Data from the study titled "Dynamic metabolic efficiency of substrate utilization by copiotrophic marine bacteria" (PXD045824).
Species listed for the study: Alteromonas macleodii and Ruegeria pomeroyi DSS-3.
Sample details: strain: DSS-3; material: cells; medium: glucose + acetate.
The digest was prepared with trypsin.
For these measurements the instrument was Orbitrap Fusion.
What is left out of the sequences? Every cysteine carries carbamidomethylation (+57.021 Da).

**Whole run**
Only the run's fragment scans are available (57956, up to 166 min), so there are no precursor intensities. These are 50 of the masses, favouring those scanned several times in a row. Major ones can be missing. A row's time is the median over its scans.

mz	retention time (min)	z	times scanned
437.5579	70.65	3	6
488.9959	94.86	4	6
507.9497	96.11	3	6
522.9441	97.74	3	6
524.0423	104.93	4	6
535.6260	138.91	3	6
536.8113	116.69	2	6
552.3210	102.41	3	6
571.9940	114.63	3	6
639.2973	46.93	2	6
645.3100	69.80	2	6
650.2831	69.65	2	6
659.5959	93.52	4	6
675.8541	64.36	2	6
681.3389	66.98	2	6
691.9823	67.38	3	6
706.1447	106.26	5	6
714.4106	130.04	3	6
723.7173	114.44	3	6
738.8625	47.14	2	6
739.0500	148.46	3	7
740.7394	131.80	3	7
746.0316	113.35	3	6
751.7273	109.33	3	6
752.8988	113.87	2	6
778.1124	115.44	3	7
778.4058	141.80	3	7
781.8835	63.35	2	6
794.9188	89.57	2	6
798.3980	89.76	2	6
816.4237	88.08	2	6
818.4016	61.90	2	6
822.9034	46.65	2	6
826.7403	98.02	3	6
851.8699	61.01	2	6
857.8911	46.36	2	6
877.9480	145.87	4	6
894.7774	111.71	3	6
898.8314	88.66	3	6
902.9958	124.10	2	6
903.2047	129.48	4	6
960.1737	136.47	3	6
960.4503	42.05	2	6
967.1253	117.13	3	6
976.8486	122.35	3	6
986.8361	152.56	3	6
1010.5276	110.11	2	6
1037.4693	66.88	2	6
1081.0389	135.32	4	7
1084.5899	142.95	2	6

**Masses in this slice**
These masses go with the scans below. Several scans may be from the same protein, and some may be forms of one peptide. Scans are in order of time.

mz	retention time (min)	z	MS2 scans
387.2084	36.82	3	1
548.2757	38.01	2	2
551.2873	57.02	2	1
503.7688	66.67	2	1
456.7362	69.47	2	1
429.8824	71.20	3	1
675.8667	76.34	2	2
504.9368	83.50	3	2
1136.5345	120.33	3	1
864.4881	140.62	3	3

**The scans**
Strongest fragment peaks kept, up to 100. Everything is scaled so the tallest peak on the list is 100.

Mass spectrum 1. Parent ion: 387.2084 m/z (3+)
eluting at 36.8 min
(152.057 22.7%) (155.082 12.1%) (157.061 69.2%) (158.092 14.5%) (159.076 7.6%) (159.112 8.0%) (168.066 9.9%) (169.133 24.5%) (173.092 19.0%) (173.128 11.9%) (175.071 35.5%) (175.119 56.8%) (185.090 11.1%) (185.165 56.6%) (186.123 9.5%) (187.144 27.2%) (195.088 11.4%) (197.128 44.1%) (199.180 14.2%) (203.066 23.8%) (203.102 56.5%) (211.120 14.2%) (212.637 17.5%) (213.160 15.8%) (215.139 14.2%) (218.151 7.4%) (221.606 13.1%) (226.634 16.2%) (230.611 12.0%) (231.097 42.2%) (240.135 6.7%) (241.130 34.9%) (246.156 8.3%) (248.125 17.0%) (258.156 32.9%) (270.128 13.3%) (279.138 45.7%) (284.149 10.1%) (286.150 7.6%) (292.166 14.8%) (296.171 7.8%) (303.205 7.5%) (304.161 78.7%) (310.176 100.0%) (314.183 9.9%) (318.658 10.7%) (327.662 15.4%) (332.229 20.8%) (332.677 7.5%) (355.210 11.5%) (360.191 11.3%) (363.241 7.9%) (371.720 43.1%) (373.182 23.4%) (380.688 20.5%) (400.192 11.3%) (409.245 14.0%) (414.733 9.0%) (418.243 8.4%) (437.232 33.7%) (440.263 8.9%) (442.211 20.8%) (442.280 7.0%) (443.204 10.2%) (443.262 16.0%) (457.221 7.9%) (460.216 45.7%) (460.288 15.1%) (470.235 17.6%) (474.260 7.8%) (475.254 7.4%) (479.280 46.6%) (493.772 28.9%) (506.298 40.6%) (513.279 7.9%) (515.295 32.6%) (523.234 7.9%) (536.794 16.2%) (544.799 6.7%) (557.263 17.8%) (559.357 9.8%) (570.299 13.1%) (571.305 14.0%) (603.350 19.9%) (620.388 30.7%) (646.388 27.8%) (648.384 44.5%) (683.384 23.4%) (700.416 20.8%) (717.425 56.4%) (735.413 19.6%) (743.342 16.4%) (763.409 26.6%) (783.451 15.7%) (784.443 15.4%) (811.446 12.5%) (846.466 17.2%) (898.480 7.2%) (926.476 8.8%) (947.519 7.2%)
Peptide: SDTRPPPVYK, high, 99%
Annotation: 310.176 = y2; 409.245 = y3; 506.298 = y4; 603.350 = y5; 479.280 = y8^2; 536.794 = y9^2; 203.066 = b2; 460.216 = b4; 230.611 = b4^2; 557.263 = b5; 279.138 = b5^2; 327.662 = b6^2; 292.166 = y2-H2O; 221.606 = b4-H2O^2; 318.658 = b6-H2O^2; 175.071 = a2; 355.210 = int. TRP; 360.191 = int. PVY; 373.182 = int. DTR; 470.235 = int. DTRP
Likely also present: VLTEASVQGKK, 3+, precursor 387.23. Ions: 213.160 = b2; 332.229 = y3; 460.288 = y4; 559.357 = y5; 646.388 = y6; 717.425 = y7; 846.466 = y8; 947.519 = y9

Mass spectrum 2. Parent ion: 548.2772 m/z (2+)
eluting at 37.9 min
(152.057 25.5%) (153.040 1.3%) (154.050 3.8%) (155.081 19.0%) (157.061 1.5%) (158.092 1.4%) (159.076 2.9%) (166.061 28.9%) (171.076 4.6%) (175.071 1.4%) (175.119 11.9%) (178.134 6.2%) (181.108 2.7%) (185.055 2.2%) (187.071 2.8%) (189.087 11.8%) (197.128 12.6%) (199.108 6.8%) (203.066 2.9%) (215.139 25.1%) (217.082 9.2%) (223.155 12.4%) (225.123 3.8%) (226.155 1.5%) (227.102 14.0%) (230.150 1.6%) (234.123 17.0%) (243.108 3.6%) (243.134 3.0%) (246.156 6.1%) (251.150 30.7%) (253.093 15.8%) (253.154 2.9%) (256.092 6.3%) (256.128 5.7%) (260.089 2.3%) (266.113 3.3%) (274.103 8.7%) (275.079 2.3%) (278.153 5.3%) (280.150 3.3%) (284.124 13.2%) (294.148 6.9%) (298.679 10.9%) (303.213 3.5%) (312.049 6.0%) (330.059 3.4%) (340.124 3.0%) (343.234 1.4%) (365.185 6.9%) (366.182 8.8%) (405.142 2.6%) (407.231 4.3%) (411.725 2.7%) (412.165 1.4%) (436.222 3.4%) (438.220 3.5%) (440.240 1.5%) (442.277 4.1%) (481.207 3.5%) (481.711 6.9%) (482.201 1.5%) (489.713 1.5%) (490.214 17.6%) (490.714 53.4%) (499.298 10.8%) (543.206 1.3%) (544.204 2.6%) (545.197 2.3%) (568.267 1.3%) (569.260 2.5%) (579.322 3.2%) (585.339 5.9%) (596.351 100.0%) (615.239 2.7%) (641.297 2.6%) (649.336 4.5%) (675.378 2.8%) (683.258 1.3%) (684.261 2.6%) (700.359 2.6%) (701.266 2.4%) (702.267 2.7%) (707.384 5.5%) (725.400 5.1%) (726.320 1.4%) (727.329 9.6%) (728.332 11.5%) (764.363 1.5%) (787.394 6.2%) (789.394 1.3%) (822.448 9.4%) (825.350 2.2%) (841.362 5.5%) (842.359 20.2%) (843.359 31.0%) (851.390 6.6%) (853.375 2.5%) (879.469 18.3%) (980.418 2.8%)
Peptide: SEGPEPGPVAR, high, 99%
Annotation: 175.119 = y1; 246.156 = y2; 442.277 = y4; 499.298 = y5; 596.351 = y6; 298.679 = y6^2; 725.400 = y7; 822.448 = y8; 411.725 = y8^2; 879.469 = y9; 440.240 = y9^2; 217.082 = b2; 274.103 = b3; 158.092 = y1-NH3; 579.322 = y6-NH3; 707.384 = y7-H2O; 256.092 = b3-H2O; 189.087 = a2; 266.113 = int. EGP-H2O; 284.124 = int. EGP

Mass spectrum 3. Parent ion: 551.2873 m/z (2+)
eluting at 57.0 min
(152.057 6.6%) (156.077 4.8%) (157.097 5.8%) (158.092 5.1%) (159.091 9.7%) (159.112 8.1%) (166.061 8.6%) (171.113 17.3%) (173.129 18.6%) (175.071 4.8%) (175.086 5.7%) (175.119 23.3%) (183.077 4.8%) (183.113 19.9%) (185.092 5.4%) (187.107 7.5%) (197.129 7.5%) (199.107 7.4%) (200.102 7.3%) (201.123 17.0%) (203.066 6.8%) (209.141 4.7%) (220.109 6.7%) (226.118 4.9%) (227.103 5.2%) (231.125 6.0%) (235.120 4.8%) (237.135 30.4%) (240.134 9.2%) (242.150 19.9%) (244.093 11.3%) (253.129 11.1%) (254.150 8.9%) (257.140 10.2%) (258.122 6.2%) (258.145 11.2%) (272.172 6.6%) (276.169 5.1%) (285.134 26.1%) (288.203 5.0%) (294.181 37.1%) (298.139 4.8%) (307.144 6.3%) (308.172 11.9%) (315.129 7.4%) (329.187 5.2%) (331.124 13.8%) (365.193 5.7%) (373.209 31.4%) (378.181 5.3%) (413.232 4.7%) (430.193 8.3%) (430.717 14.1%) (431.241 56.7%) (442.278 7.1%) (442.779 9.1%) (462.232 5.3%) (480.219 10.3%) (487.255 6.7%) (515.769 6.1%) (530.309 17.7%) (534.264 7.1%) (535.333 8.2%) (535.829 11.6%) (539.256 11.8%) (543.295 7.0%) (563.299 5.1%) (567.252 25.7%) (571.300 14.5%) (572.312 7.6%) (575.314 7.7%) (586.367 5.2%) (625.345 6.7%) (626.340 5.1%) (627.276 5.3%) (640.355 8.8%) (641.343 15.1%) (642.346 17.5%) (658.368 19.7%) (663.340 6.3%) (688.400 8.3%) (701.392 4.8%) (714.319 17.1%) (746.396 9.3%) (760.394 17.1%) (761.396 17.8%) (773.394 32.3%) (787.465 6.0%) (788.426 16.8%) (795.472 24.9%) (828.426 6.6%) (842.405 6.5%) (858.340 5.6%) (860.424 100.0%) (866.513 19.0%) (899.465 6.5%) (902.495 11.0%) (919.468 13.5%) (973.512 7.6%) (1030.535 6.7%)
Peptide: AGLSDQVHFK, high, 99%
Annotation: 294.181 = y2; 431.241 = y3; 530.309 = y4; 658.368 = y5; 773.394 = y6; 860.424 = y7; 430.717 = y7^2; 973.512 = y8; 487.255 = y8^2; 1030.535 = y9; 515.769 = y9^2; 242.150 = b3; 276.169 = y2-H2O; 413.232 = y3-H2O; 641.343 = y5-NH3; 240.134 = int. GLS-H2O; 258.145 = int. GLS; 331.124 = int. SDQ; 365.193 = int. QVH; 430.193 = int. SDQV; 480.219 = int. DQVH
Likely also present: VTAWAPTPEK, 2+, precursor 550.29. Ions: 201.123 = b2; 373.209 = y3; 642.346 = y6; 828.426 = y7; 899.465 = y8

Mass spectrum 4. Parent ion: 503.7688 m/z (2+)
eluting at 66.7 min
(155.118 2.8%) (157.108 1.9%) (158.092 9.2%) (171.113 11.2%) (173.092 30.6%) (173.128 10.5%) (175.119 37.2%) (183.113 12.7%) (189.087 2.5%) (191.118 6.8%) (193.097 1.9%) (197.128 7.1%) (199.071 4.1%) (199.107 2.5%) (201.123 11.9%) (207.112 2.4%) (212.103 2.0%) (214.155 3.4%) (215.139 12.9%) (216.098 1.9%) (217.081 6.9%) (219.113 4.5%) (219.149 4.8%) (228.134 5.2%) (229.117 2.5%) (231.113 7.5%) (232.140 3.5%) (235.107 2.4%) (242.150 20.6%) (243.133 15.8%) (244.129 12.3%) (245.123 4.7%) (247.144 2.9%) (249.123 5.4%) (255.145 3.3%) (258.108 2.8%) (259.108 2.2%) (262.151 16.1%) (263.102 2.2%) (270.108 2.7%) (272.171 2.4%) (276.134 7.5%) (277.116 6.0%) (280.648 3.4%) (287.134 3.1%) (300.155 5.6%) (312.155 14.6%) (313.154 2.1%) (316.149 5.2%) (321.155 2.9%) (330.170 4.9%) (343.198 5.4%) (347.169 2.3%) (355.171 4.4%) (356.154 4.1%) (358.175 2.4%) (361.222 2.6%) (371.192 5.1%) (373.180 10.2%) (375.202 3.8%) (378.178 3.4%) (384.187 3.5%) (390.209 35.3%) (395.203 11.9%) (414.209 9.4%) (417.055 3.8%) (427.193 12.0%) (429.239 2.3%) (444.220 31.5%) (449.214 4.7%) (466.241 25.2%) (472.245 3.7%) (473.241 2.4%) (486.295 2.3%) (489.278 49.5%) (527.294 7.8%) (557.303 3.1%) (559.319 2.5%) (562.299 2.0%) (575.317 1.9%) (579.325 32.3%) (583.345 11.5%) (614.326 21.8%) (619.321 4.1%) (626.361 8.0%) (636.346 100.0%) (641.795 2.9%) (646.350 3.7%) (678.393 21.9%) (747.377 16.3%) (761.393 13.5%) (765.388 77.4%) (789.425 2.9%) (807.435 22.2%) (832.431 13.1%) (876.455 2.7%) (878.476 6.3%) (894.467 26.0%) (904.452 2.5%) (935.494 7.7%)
Peptide: AGLEFVQSR, high, 99%
Annotation: 175.119 = y1; 262.151 = y2; 390.209 = y3; 489.278 = y4; 636.346 = y5; 765.388 = y6; 878.476 = y7; 935.494 = y8; 242.150 = b3; 371.192 = b4; 157.108 = y1-H2O; 158.092 = y1-NH3; 245.123 = y2-NH3; 373.180 = y3-NH3; 619.321 = y5-NH3; 747.377 = y6-H2O; 214.155 = a3; 343.198 = a4; 171.113 = int. GL; 215.139 = int. LE-CO; 216.098 = int. QS; 219.149 = int. FV-CO; 228.134 = int. VQ; 243.133 = int. LE; 247.144 = int. FV; 249.123 = int. EF-CO; 259.108 = int. EF-H2O; 277.116 = int. EF; 300.155 = int. GLE; 375.202 = int. FVQ

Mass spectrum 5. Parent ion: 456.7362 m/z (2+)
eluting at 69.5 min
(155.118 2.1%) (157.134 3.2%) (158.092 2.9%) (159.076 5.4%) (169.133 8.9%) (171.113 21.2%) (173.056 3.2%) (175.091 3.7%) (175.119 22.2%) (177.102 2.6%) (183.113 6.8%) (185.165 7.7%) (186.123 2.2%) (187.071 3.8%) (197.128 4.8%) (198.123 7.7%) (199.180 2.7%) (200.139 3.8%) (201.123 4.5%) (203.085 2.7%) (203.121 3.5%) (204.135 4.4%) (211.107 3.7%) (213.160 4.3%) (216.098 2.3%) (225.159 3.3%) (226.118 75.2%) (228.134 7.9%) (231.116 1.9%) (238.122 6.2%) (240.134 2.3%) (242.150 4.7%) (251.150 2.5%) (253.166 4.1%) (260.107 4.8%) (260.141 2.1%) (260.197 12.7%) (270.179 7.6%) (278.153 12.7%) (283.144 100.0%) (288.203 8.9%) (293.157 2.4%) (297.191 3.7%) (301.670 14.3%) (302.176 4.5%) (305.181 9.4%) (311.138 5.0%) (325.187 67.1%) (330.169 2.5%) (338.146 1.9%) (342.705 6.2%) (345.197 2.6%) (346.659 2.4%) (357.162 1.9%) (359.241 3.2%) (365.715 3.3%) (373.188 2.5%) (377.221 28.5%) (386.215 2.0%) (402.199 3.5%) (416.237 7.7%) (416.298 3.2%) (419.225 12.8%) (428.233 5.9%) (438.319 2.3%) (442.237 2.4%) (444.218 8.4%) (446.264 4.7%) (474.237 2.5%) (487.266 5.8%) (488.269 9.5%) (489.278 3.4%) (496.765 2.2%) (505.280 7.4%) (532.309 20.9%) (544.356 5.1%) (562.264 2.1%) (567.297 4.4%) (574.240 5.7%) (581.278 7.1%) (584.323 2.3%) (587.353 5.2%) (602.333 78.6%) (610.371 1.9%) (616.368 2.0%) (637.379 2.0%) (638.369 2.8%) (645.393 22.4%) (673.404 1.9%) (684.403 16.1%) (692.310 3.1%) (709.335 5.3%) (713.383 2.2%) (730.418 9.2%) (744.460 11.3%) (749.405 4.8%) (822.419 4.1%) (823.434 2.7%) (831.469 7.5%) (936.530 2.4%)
Peptide: YFPQVMK, high, 99%
Annotation: 278.153 = y2; 377.221 = y3; 505.280 = y4; 602.333 = y5; 301.670 = y5^2; 749.405 = y6; 311.138 = b2; 260.141 = y2-H2O; 487.266 = y4-H2O; 293.157 = y5-NH3^2; 283.144 = a2; 325.187 = int. PQV
Likely also present: GIAMGLIQHGPDR, 3+, precursor 455.57. Ions: 171.113 = b2; 175.119 = y1; 242.150 = b3; 373.188 = b4; 444.218 = y4; 581.278 = y5; 709.335 = y6; 822.419 = y7

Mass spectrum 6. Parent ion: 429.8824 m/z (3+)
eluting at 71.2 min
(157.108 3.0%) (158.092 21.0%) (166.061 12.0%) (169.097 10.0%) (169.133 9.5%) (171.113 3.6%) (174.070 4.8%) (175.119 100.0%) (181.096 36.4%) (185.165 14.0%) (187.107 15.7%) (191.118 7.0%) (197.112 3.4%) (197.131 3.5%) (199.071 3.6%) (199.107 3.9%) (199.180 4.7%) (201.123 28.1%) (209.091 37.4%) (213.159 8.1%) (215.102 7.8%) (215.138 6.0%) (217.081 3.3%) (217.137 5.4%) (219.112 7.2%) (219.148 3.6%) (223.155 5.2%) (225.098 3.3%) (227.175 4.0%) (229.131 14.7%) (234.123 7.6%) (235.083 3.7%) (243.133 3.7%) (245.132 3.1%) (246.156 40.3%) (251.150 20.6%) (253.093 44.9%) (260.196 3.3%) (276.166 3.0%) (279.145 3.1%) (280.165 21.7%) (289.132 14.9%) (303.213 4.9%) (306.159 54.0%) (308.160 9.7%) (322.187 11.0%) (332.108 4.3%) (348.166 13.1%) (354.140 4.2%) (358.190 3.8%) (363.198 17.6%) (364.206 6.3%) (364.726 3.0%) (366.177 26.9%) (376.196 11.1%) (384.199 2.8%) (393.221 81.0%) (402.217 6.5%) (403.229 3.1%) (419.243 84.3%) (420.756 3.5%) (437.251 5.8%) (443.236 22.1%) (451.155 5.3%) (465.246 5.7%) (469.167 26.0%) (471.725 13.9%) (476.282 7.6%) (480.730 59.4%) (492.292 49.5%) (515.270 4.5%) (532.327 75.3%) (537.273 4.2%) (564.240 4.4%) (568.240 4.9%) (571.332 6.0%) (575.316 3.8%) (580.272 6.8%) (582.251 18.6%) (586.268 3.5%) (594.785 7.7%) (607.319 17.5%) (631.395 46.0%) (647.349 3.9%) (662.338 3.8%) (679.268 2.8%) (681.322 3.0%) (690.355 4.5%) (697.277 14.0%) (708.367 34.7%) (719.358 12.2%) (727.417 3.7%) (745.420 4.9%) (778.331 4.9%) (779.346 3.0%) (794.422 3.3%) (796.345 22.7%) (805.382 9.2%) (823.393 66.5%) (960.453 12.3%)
Peptide: VDIHDTDVFAR, high, 99%
Annotation: 175.119 = y1; 246.156 = y2; 393.221 = y3; 492.292 = y4; 607.319 = y5; 708.367 = y6; 823.393 = y7; 960.453 = y8; 480.730 = y8^2; 537.273 = y9^2; 594.785 = y10^2; 215.102 = b2; 465.246 = b4; 580.272 = b5; 681.322 = b6; 796.345 = b7; 157.108 = y1-H2O; 158.092 = y1-NH3; 229.131 = y2-NH3; 376.196 = y3-NH3; 690.355 = y6-H2O; 805.382 = y7-H2O; 471.725 = y8-H2O^2; 586.268 = y10-NH3^2; 778.331 = b7-H2O; 187.107 = a2; 437.251 = a4; 191.118 = int. FA-CO; 199.071 = int. DT-H2O; 217.081 = int. DT; 219.112 = int. FA; 223.155 = int. IH-CO; 225.098 = int. HD-CO; 251.150 = int. IH; 253.093 = int. HD; 332.108 = int. DTD; 354.140 = int. HDT; 366.177 = int. DIH; 469.167 = int. HDTD

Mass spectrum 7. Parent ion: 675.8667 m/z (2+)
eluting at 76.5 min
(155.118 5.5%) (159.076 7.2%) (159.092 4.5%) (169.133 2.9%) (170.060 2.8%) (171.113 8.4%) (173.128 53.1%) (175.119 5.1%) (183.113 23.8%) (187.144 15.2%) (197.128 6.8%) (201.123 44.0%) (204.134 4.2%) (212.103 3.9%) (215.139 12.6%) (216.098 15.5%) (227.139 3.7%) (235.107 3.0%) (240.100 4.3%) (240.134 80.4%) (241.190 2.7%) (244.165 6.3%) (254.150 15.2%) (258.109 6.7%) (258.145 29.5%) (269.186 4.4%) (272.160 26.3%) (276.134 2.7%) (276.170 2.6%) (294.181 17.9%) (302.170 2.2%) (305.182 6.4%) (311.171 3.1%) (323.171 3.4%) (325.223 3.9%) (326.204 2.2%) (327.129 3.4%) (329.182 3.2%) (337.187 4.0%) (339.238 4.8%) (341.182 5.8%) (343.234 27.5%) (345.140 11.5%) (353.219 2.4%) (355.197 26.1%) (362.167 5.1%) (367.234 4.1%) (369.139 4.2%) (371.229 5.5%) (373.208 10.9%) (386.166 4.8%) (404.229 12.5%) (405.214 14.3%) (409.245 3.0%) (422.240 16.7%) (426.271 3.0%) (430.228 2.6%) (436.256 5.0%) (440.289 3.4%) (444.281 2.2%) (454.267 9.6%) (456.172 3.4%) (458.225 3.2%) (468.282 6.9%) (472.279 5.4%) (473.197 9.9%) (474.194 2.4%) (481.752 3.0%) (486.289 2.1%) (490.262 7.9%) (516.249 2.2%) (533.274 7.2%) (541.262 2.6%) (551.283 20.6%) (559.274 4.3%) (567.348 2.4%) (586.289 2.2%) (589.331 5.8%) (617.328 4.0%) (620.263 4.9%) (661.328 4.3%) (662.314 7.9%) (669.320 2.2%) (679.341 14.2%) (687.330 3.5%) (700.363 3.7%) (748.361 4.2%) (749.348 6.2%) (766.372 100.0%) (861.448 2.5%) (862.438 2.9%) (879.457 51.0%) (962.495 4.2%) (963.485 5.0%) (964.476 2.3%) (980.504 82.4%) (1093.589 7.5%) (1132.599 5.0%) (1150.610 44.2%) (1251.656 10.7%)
Peptide: VTGLTISQEQFK, high, 99%
Annotation: 294.181 = y2; 422.240 = y3; 551.283 = y4; 679.341 = y5; 766.372 = y6; 879.457 = y7; 980.504 = y8; 1093.589 = y9; 1150.610 = y10; 1251.656 = y11; 201.123 = b2; 258.145 = b3; 371.229 = b4; 472.279 = b5; 276.170 = y2-H2O; 404.229 = y3-H2O; 405.214 = y3-NH3; 533.274 = y4-H2O; 661.328 = y5-H2O; 662.314 = y5-NH3; 748.361 = y6-H2O; 749.348 = y6-NH3; 861.448 = y7-H2O; 862.438 = y7-NH3; 962.495 = y8-H2O; 963.485 = y8-NH3; 481.752 = y8-H2O^2; 1132.599 = y10-H2O; 617.328 = y11-H2O^2; 183.113 = b2-H2O; 240.134 = b3-H2O; 353.219 = b4-H2O; 454.267 = b5-H2O; 567.348 = b6-H2O; 173.128 = a2; 343.234 = a4; 444.281 = a5; 159.076 = int. TG; 171.113 = int. GL; 187.144 = int. LT-CO; 197.128 = int. LT-H2O; 215.139 = int. LT; 216.098 = int. SQ; 240.100 = int. QE-H2O; 254.150 = int. TGL-H2O; 258.109 = int. QE; 272.160 = int. TGL; 276.134 = int. QF; 302.170 = int. TIS; 311.171 = int. ISQ-H2O; 327.129 = int. SQE-H2O; 329.182 = int. ISQ; 345.140 = int. SQE; 373.208 = int. TGLT; 386.166 = int. QEQ; 430.228 = int. TISQ; 458.225 = int. ISQE; 473.197 = int. SQEQ

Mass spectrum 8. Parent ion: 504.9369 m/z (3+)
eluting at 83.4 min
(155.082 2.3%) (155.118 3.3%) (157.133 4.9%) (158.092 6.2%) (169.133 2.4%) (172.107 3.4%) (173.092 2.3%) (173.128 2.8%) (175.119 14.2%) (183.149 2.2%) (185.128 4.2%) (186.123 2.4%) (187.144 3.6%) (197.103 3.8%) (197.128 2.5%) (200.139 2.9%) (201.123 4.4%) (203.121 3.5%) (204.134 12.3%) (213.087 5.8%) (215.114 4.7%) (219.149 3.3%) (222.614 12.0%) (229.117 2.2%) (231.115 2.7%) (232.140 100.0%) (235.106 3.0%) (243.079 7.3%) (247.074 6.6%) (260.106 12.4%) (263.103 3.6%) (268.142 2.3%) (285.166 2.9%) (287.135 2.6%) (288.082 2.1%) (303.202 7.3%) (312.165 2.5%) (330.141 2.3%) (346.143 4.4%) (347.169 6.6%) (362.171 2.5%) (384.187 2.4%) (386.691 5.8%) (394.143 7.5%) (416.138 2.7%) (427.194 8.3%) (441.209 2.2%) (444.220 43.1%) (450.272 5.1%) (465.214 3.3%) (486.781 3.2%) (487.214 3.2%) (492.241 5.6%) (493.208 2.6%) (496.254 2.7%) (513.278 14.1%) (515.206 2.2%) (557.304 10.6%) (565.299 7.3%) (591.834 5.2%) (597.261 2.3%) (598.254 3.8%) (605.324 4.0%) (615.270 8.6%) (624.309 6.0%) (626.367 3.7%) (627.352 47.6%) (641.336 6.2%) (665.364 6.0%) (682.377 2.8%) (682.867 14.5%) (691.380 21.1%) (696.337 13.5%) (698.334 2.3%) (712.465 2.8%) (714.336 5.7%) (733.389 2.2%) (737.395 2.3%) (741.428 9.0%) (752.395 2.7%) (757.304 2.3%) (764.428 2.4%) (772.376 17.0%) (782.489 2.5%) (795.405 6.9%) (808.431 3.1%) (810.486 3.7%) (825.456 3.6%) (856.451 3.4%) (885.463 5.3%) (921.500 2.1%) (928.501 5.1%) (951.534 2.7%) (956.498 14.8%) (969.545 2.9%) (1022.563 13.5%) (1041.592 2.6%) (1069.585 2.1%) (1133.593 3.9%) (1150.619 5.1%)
Peptide: MQAGRLDIALPDGR, high, 99%
Annotation: 175.119 = y1; 232.140 = y2; 347.169 = y3; 444.220 = y4; 222.614 = y4^2; 557.304 = y5; 741.428 = y7; 856.451 = y8; 969.545 = y9; 591.834 = y11^2; 627.352 = y12^2; 691.380 = y13^2; 260.106 = b2; 772.376 = b7; 386.691 = b7^2; 885.463 = b8; 956.498 = b9; 1069.585 = b10; 641.336 = b12^2; 158.092 = y1-NH3; 215.114 = y2-NH3; 330.141 = y3-NH3; 427.194 = y4-NH3; 951.534 = y9-H2O; 682.377 = y13-H2O^2; 682.867 = y13-NH3^2; 243.079 = b2-NH3; 928.501 = a9; 1041.592 = a10; 157.133 = int. IA-CO; 185.128 = int. IA; 201.123 = int. LD-CO; 213.087 = int. PD; 229.117 = int. LD; 285.166 = int. AGR
Likely also present: AKDGDQVVMDFVGK, 3+, precursor 503.59. Ions: 200.139 = b2; 204.134 = y2; 303.202 = y3; 450.272 = y4; 487.214 = b5; 565.299 = y5; 615.270 = b6; 696.337 = y6; 795.405 = y7

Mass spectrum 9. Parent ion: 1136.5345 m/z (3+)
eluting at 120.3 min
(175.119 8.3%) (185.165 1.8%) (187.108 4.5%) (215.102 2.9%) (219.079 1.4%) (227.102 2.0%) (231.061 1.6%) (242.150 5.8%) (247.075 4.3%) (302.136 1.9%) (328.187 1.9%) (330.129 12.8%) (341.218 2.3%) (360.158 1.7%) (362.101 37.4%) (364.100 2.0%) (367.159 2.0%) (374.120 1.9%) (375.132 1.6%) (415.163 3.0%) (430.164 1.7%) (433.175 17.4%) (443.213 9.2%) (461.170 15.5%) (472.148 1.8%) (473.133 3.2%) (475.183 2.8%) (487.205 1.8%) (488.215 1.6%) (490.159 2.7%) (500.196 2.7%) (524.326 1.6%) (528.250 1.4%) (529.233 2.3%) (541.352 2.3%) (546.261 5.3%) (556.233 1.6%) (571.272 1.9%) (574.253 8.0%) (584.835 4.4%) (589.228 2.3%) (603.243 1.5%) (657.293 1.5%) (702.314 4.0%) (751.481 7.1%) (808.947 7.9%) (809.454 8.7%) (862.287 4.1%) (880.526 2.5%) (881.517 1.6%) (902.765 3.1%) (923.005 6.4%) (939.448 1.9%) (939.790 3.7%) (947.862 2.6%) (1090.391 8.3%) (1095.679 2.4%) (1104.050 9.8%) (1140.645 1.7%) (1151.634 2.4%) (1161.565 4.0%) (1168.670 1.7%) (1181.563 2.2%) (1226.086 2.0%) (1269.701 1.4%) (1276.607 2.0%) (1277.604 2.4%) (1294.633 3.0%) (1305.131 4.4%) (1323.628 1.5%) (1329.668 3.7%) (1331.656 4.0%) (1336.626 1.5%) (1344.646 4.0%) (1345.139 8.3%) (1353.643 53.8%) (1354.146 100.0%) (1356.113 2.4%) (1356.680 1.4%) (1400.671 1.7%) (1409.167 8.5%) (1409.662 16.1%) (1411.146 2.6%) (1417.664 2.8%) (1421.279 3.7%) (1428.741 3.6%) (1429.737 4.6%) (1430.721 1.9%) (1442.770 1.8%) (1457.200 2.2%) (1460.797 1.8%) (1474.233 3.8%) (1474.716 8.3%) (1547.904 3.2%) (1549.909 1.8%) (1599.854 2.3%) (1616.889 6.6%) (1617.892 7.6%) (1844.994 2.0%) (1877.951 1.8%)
Peptide: MDDVLQPGTEDCSDLDLSFTPATNLMPIRR, high, 99%
Annotation: 175.119 = y1; 541.352 = y4; 1168.670 = y10; 584.835 = y10^2; 1269.701 = y11; 1616.889 = y14; 808.947 = y14^2; 1844.994 = y16; 923.005 = y16^2; 1104.050 = y19^2; 1161.565 = y20^2; 1226.086 = y21^2; 1276.607 = y22^2; 1305.131 = y23^2; 1353.643 = y24^2; 1417.664 = y25^2; 1474.233 = y26^2; 247.075 = b2; 362.101 = b3; 461.170 = b4; 574.253 = b5; 702.314 = b6; 524.326 = y4-NH3; 328.187 = y5-NH3^2; 1151.634 = y10-NH3; 1599.854 = y14-NH3; 1344.646 = y24-H2O^2; 1345.139 = y24-NH3^2; 1409.167 = y25-NH3^2; 219.079 = a2; 433.175 = a4; 546.261 = a5; 330.129 = int. DDV; 341.218 = int. VLQ; 443.213 = int. DDVL; 500.196 = int. PGTED; 809.454 = y14^2 13C; 1354.146 = y24^2 13C; 1409.662 = y25-NH3^2 13C; 1617.892 = y14 13C

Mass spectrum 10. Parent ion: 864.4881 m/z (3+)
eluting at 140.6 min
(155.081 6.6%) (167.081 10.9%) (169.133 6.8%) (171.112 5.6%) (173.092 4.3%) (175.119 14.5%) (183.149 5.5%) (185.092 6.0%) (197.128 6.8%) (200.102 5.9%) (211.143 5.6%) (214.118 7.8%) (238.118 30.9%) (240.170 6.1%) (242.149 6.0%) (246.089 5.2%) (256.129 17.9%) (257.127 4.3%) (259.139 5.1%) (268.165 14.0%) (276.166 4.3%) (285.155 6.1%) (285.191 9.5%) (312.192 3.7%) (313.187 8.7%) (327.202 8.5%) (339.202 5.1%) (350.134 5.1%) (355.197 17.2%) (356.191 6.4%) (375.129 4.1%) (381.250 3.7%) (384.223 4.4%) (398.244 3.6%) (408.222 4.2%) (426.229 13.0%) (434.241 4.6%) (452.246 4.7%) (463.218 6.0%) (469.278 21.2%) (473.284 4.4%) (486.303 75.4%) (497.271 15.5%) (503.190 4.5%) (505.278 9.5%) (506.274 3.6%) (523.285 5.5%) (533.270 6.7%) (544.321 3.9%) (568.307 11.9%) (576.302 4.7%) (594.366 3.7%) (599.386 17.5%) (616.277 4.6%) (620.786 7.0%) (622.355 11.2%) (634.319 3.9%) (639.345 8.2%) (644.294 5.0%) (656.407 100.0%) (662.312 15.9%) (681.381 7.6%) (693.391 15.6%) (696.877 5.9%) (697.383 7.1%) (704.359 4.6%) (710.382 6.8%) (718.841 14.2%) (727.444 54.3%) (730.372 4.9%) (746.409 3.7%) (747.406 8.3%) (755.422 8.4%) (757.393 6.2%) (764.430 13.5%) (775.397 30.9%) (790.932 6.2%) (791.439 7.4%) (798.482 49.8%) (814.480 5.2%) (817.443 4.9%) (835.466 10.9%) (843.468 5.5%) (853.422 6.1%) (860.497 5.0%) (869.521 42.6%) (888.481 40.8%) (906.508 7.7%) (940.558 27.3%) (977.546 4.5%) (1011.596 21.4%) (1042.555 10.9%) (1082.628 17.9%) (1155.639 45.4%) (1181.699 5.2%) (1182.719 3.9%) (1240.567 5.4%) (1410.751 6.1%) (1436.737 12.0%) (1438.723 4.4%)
Peptide: AAGIGYEIIPGIPSAVAAAAAAGIPLTR, high, 99%
Annotation: 175.119 = y1; 276.166 = y2; 486.303 = y4; 599.386 = y5; 656.407 = y6; 727.444 = y7; 798.482 = y8; 869.521 = y9; 940.558 = y10; 1011.596 = y11; 1082.628 = y12; 1181.699 = y13; 200.102 = b3; 313.187 = b4; 533.270 = b6; 662.312 = b7; 775.397 = b8; 888.481 = b9; 1042.555 = b11; 1155.639 = b12; 1410.751 = b15; 259.139 = y2-NH3; 469.278 = y4-NH3; 757.393 = b8-H2O; 285.191 = a4; 505.278 = a6; 634.319 = a7; 747.406 = a8; 155.081 = int. PG; 167.081 = int. PS-H2O; 171.112 = int. GI; 183.149 = int. IP-CO; 185.092 = int. PS; 211.143 = int. IP; 214.118 = int. AAA; 238.118 = int. PSA-H2O; 242.149 = int. AGI; 256.129 = int. PSA; 268.165 = int. IPG; 285.155 = int. AAAA; 312.192 = int. PLT; 339.202 = int. AGIP; 350.134 = int. GYE; 355.197 = int. GIPS; 381.250 = int. IIPG; 452.246 = int. PGIPS; 463.218 = int. IGYE; 497.271 = int. PSAVAA; 523.285 = int. PGIPSA

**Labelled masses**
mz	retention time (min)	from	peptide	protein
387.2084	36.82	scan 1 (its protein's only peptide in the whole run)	SDTRPPPVYK	Molybdenum-binding transcriptional regulator, ModE family (Q5LVK1) (rests on one peptide)
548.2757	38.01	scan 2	SEGPEPGPVAR	cfa
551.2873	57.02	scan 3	AGLSDQVHFK	cfa
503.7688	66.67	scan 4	AGLEFVQSR	cfa
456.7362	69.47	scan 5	YFPQVMK	cfa
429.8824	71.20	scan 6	VDIHDTDVFAR	cfa
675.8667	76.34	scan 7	VTGLTISQEQFK	cfa
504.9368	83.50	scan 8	MQAGRLDIALPDGR	cfa
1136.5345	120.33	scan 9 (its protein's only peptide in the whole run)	MDDVLQPGTEDCSDLDLSFTPATNLMPIRR	Glycolipid-binding domain-containing protein (Q5LWT3) (rests on one peptide)
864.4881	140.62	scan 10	AAGIGYEIIPGIPSAVAAAAAAGIPLTR	cobA-2

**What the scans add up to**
- Scans 2, 3, 4, 5, 6, 7 and 8: 7 peptides of Cyclopropane-fatty-acyl-phospholipid synthase (cfa, Q5LS52). These scans cover residues 15-21, 26-39, 43-64, 211-222, 231-240 and 330-338 of its 404 residues.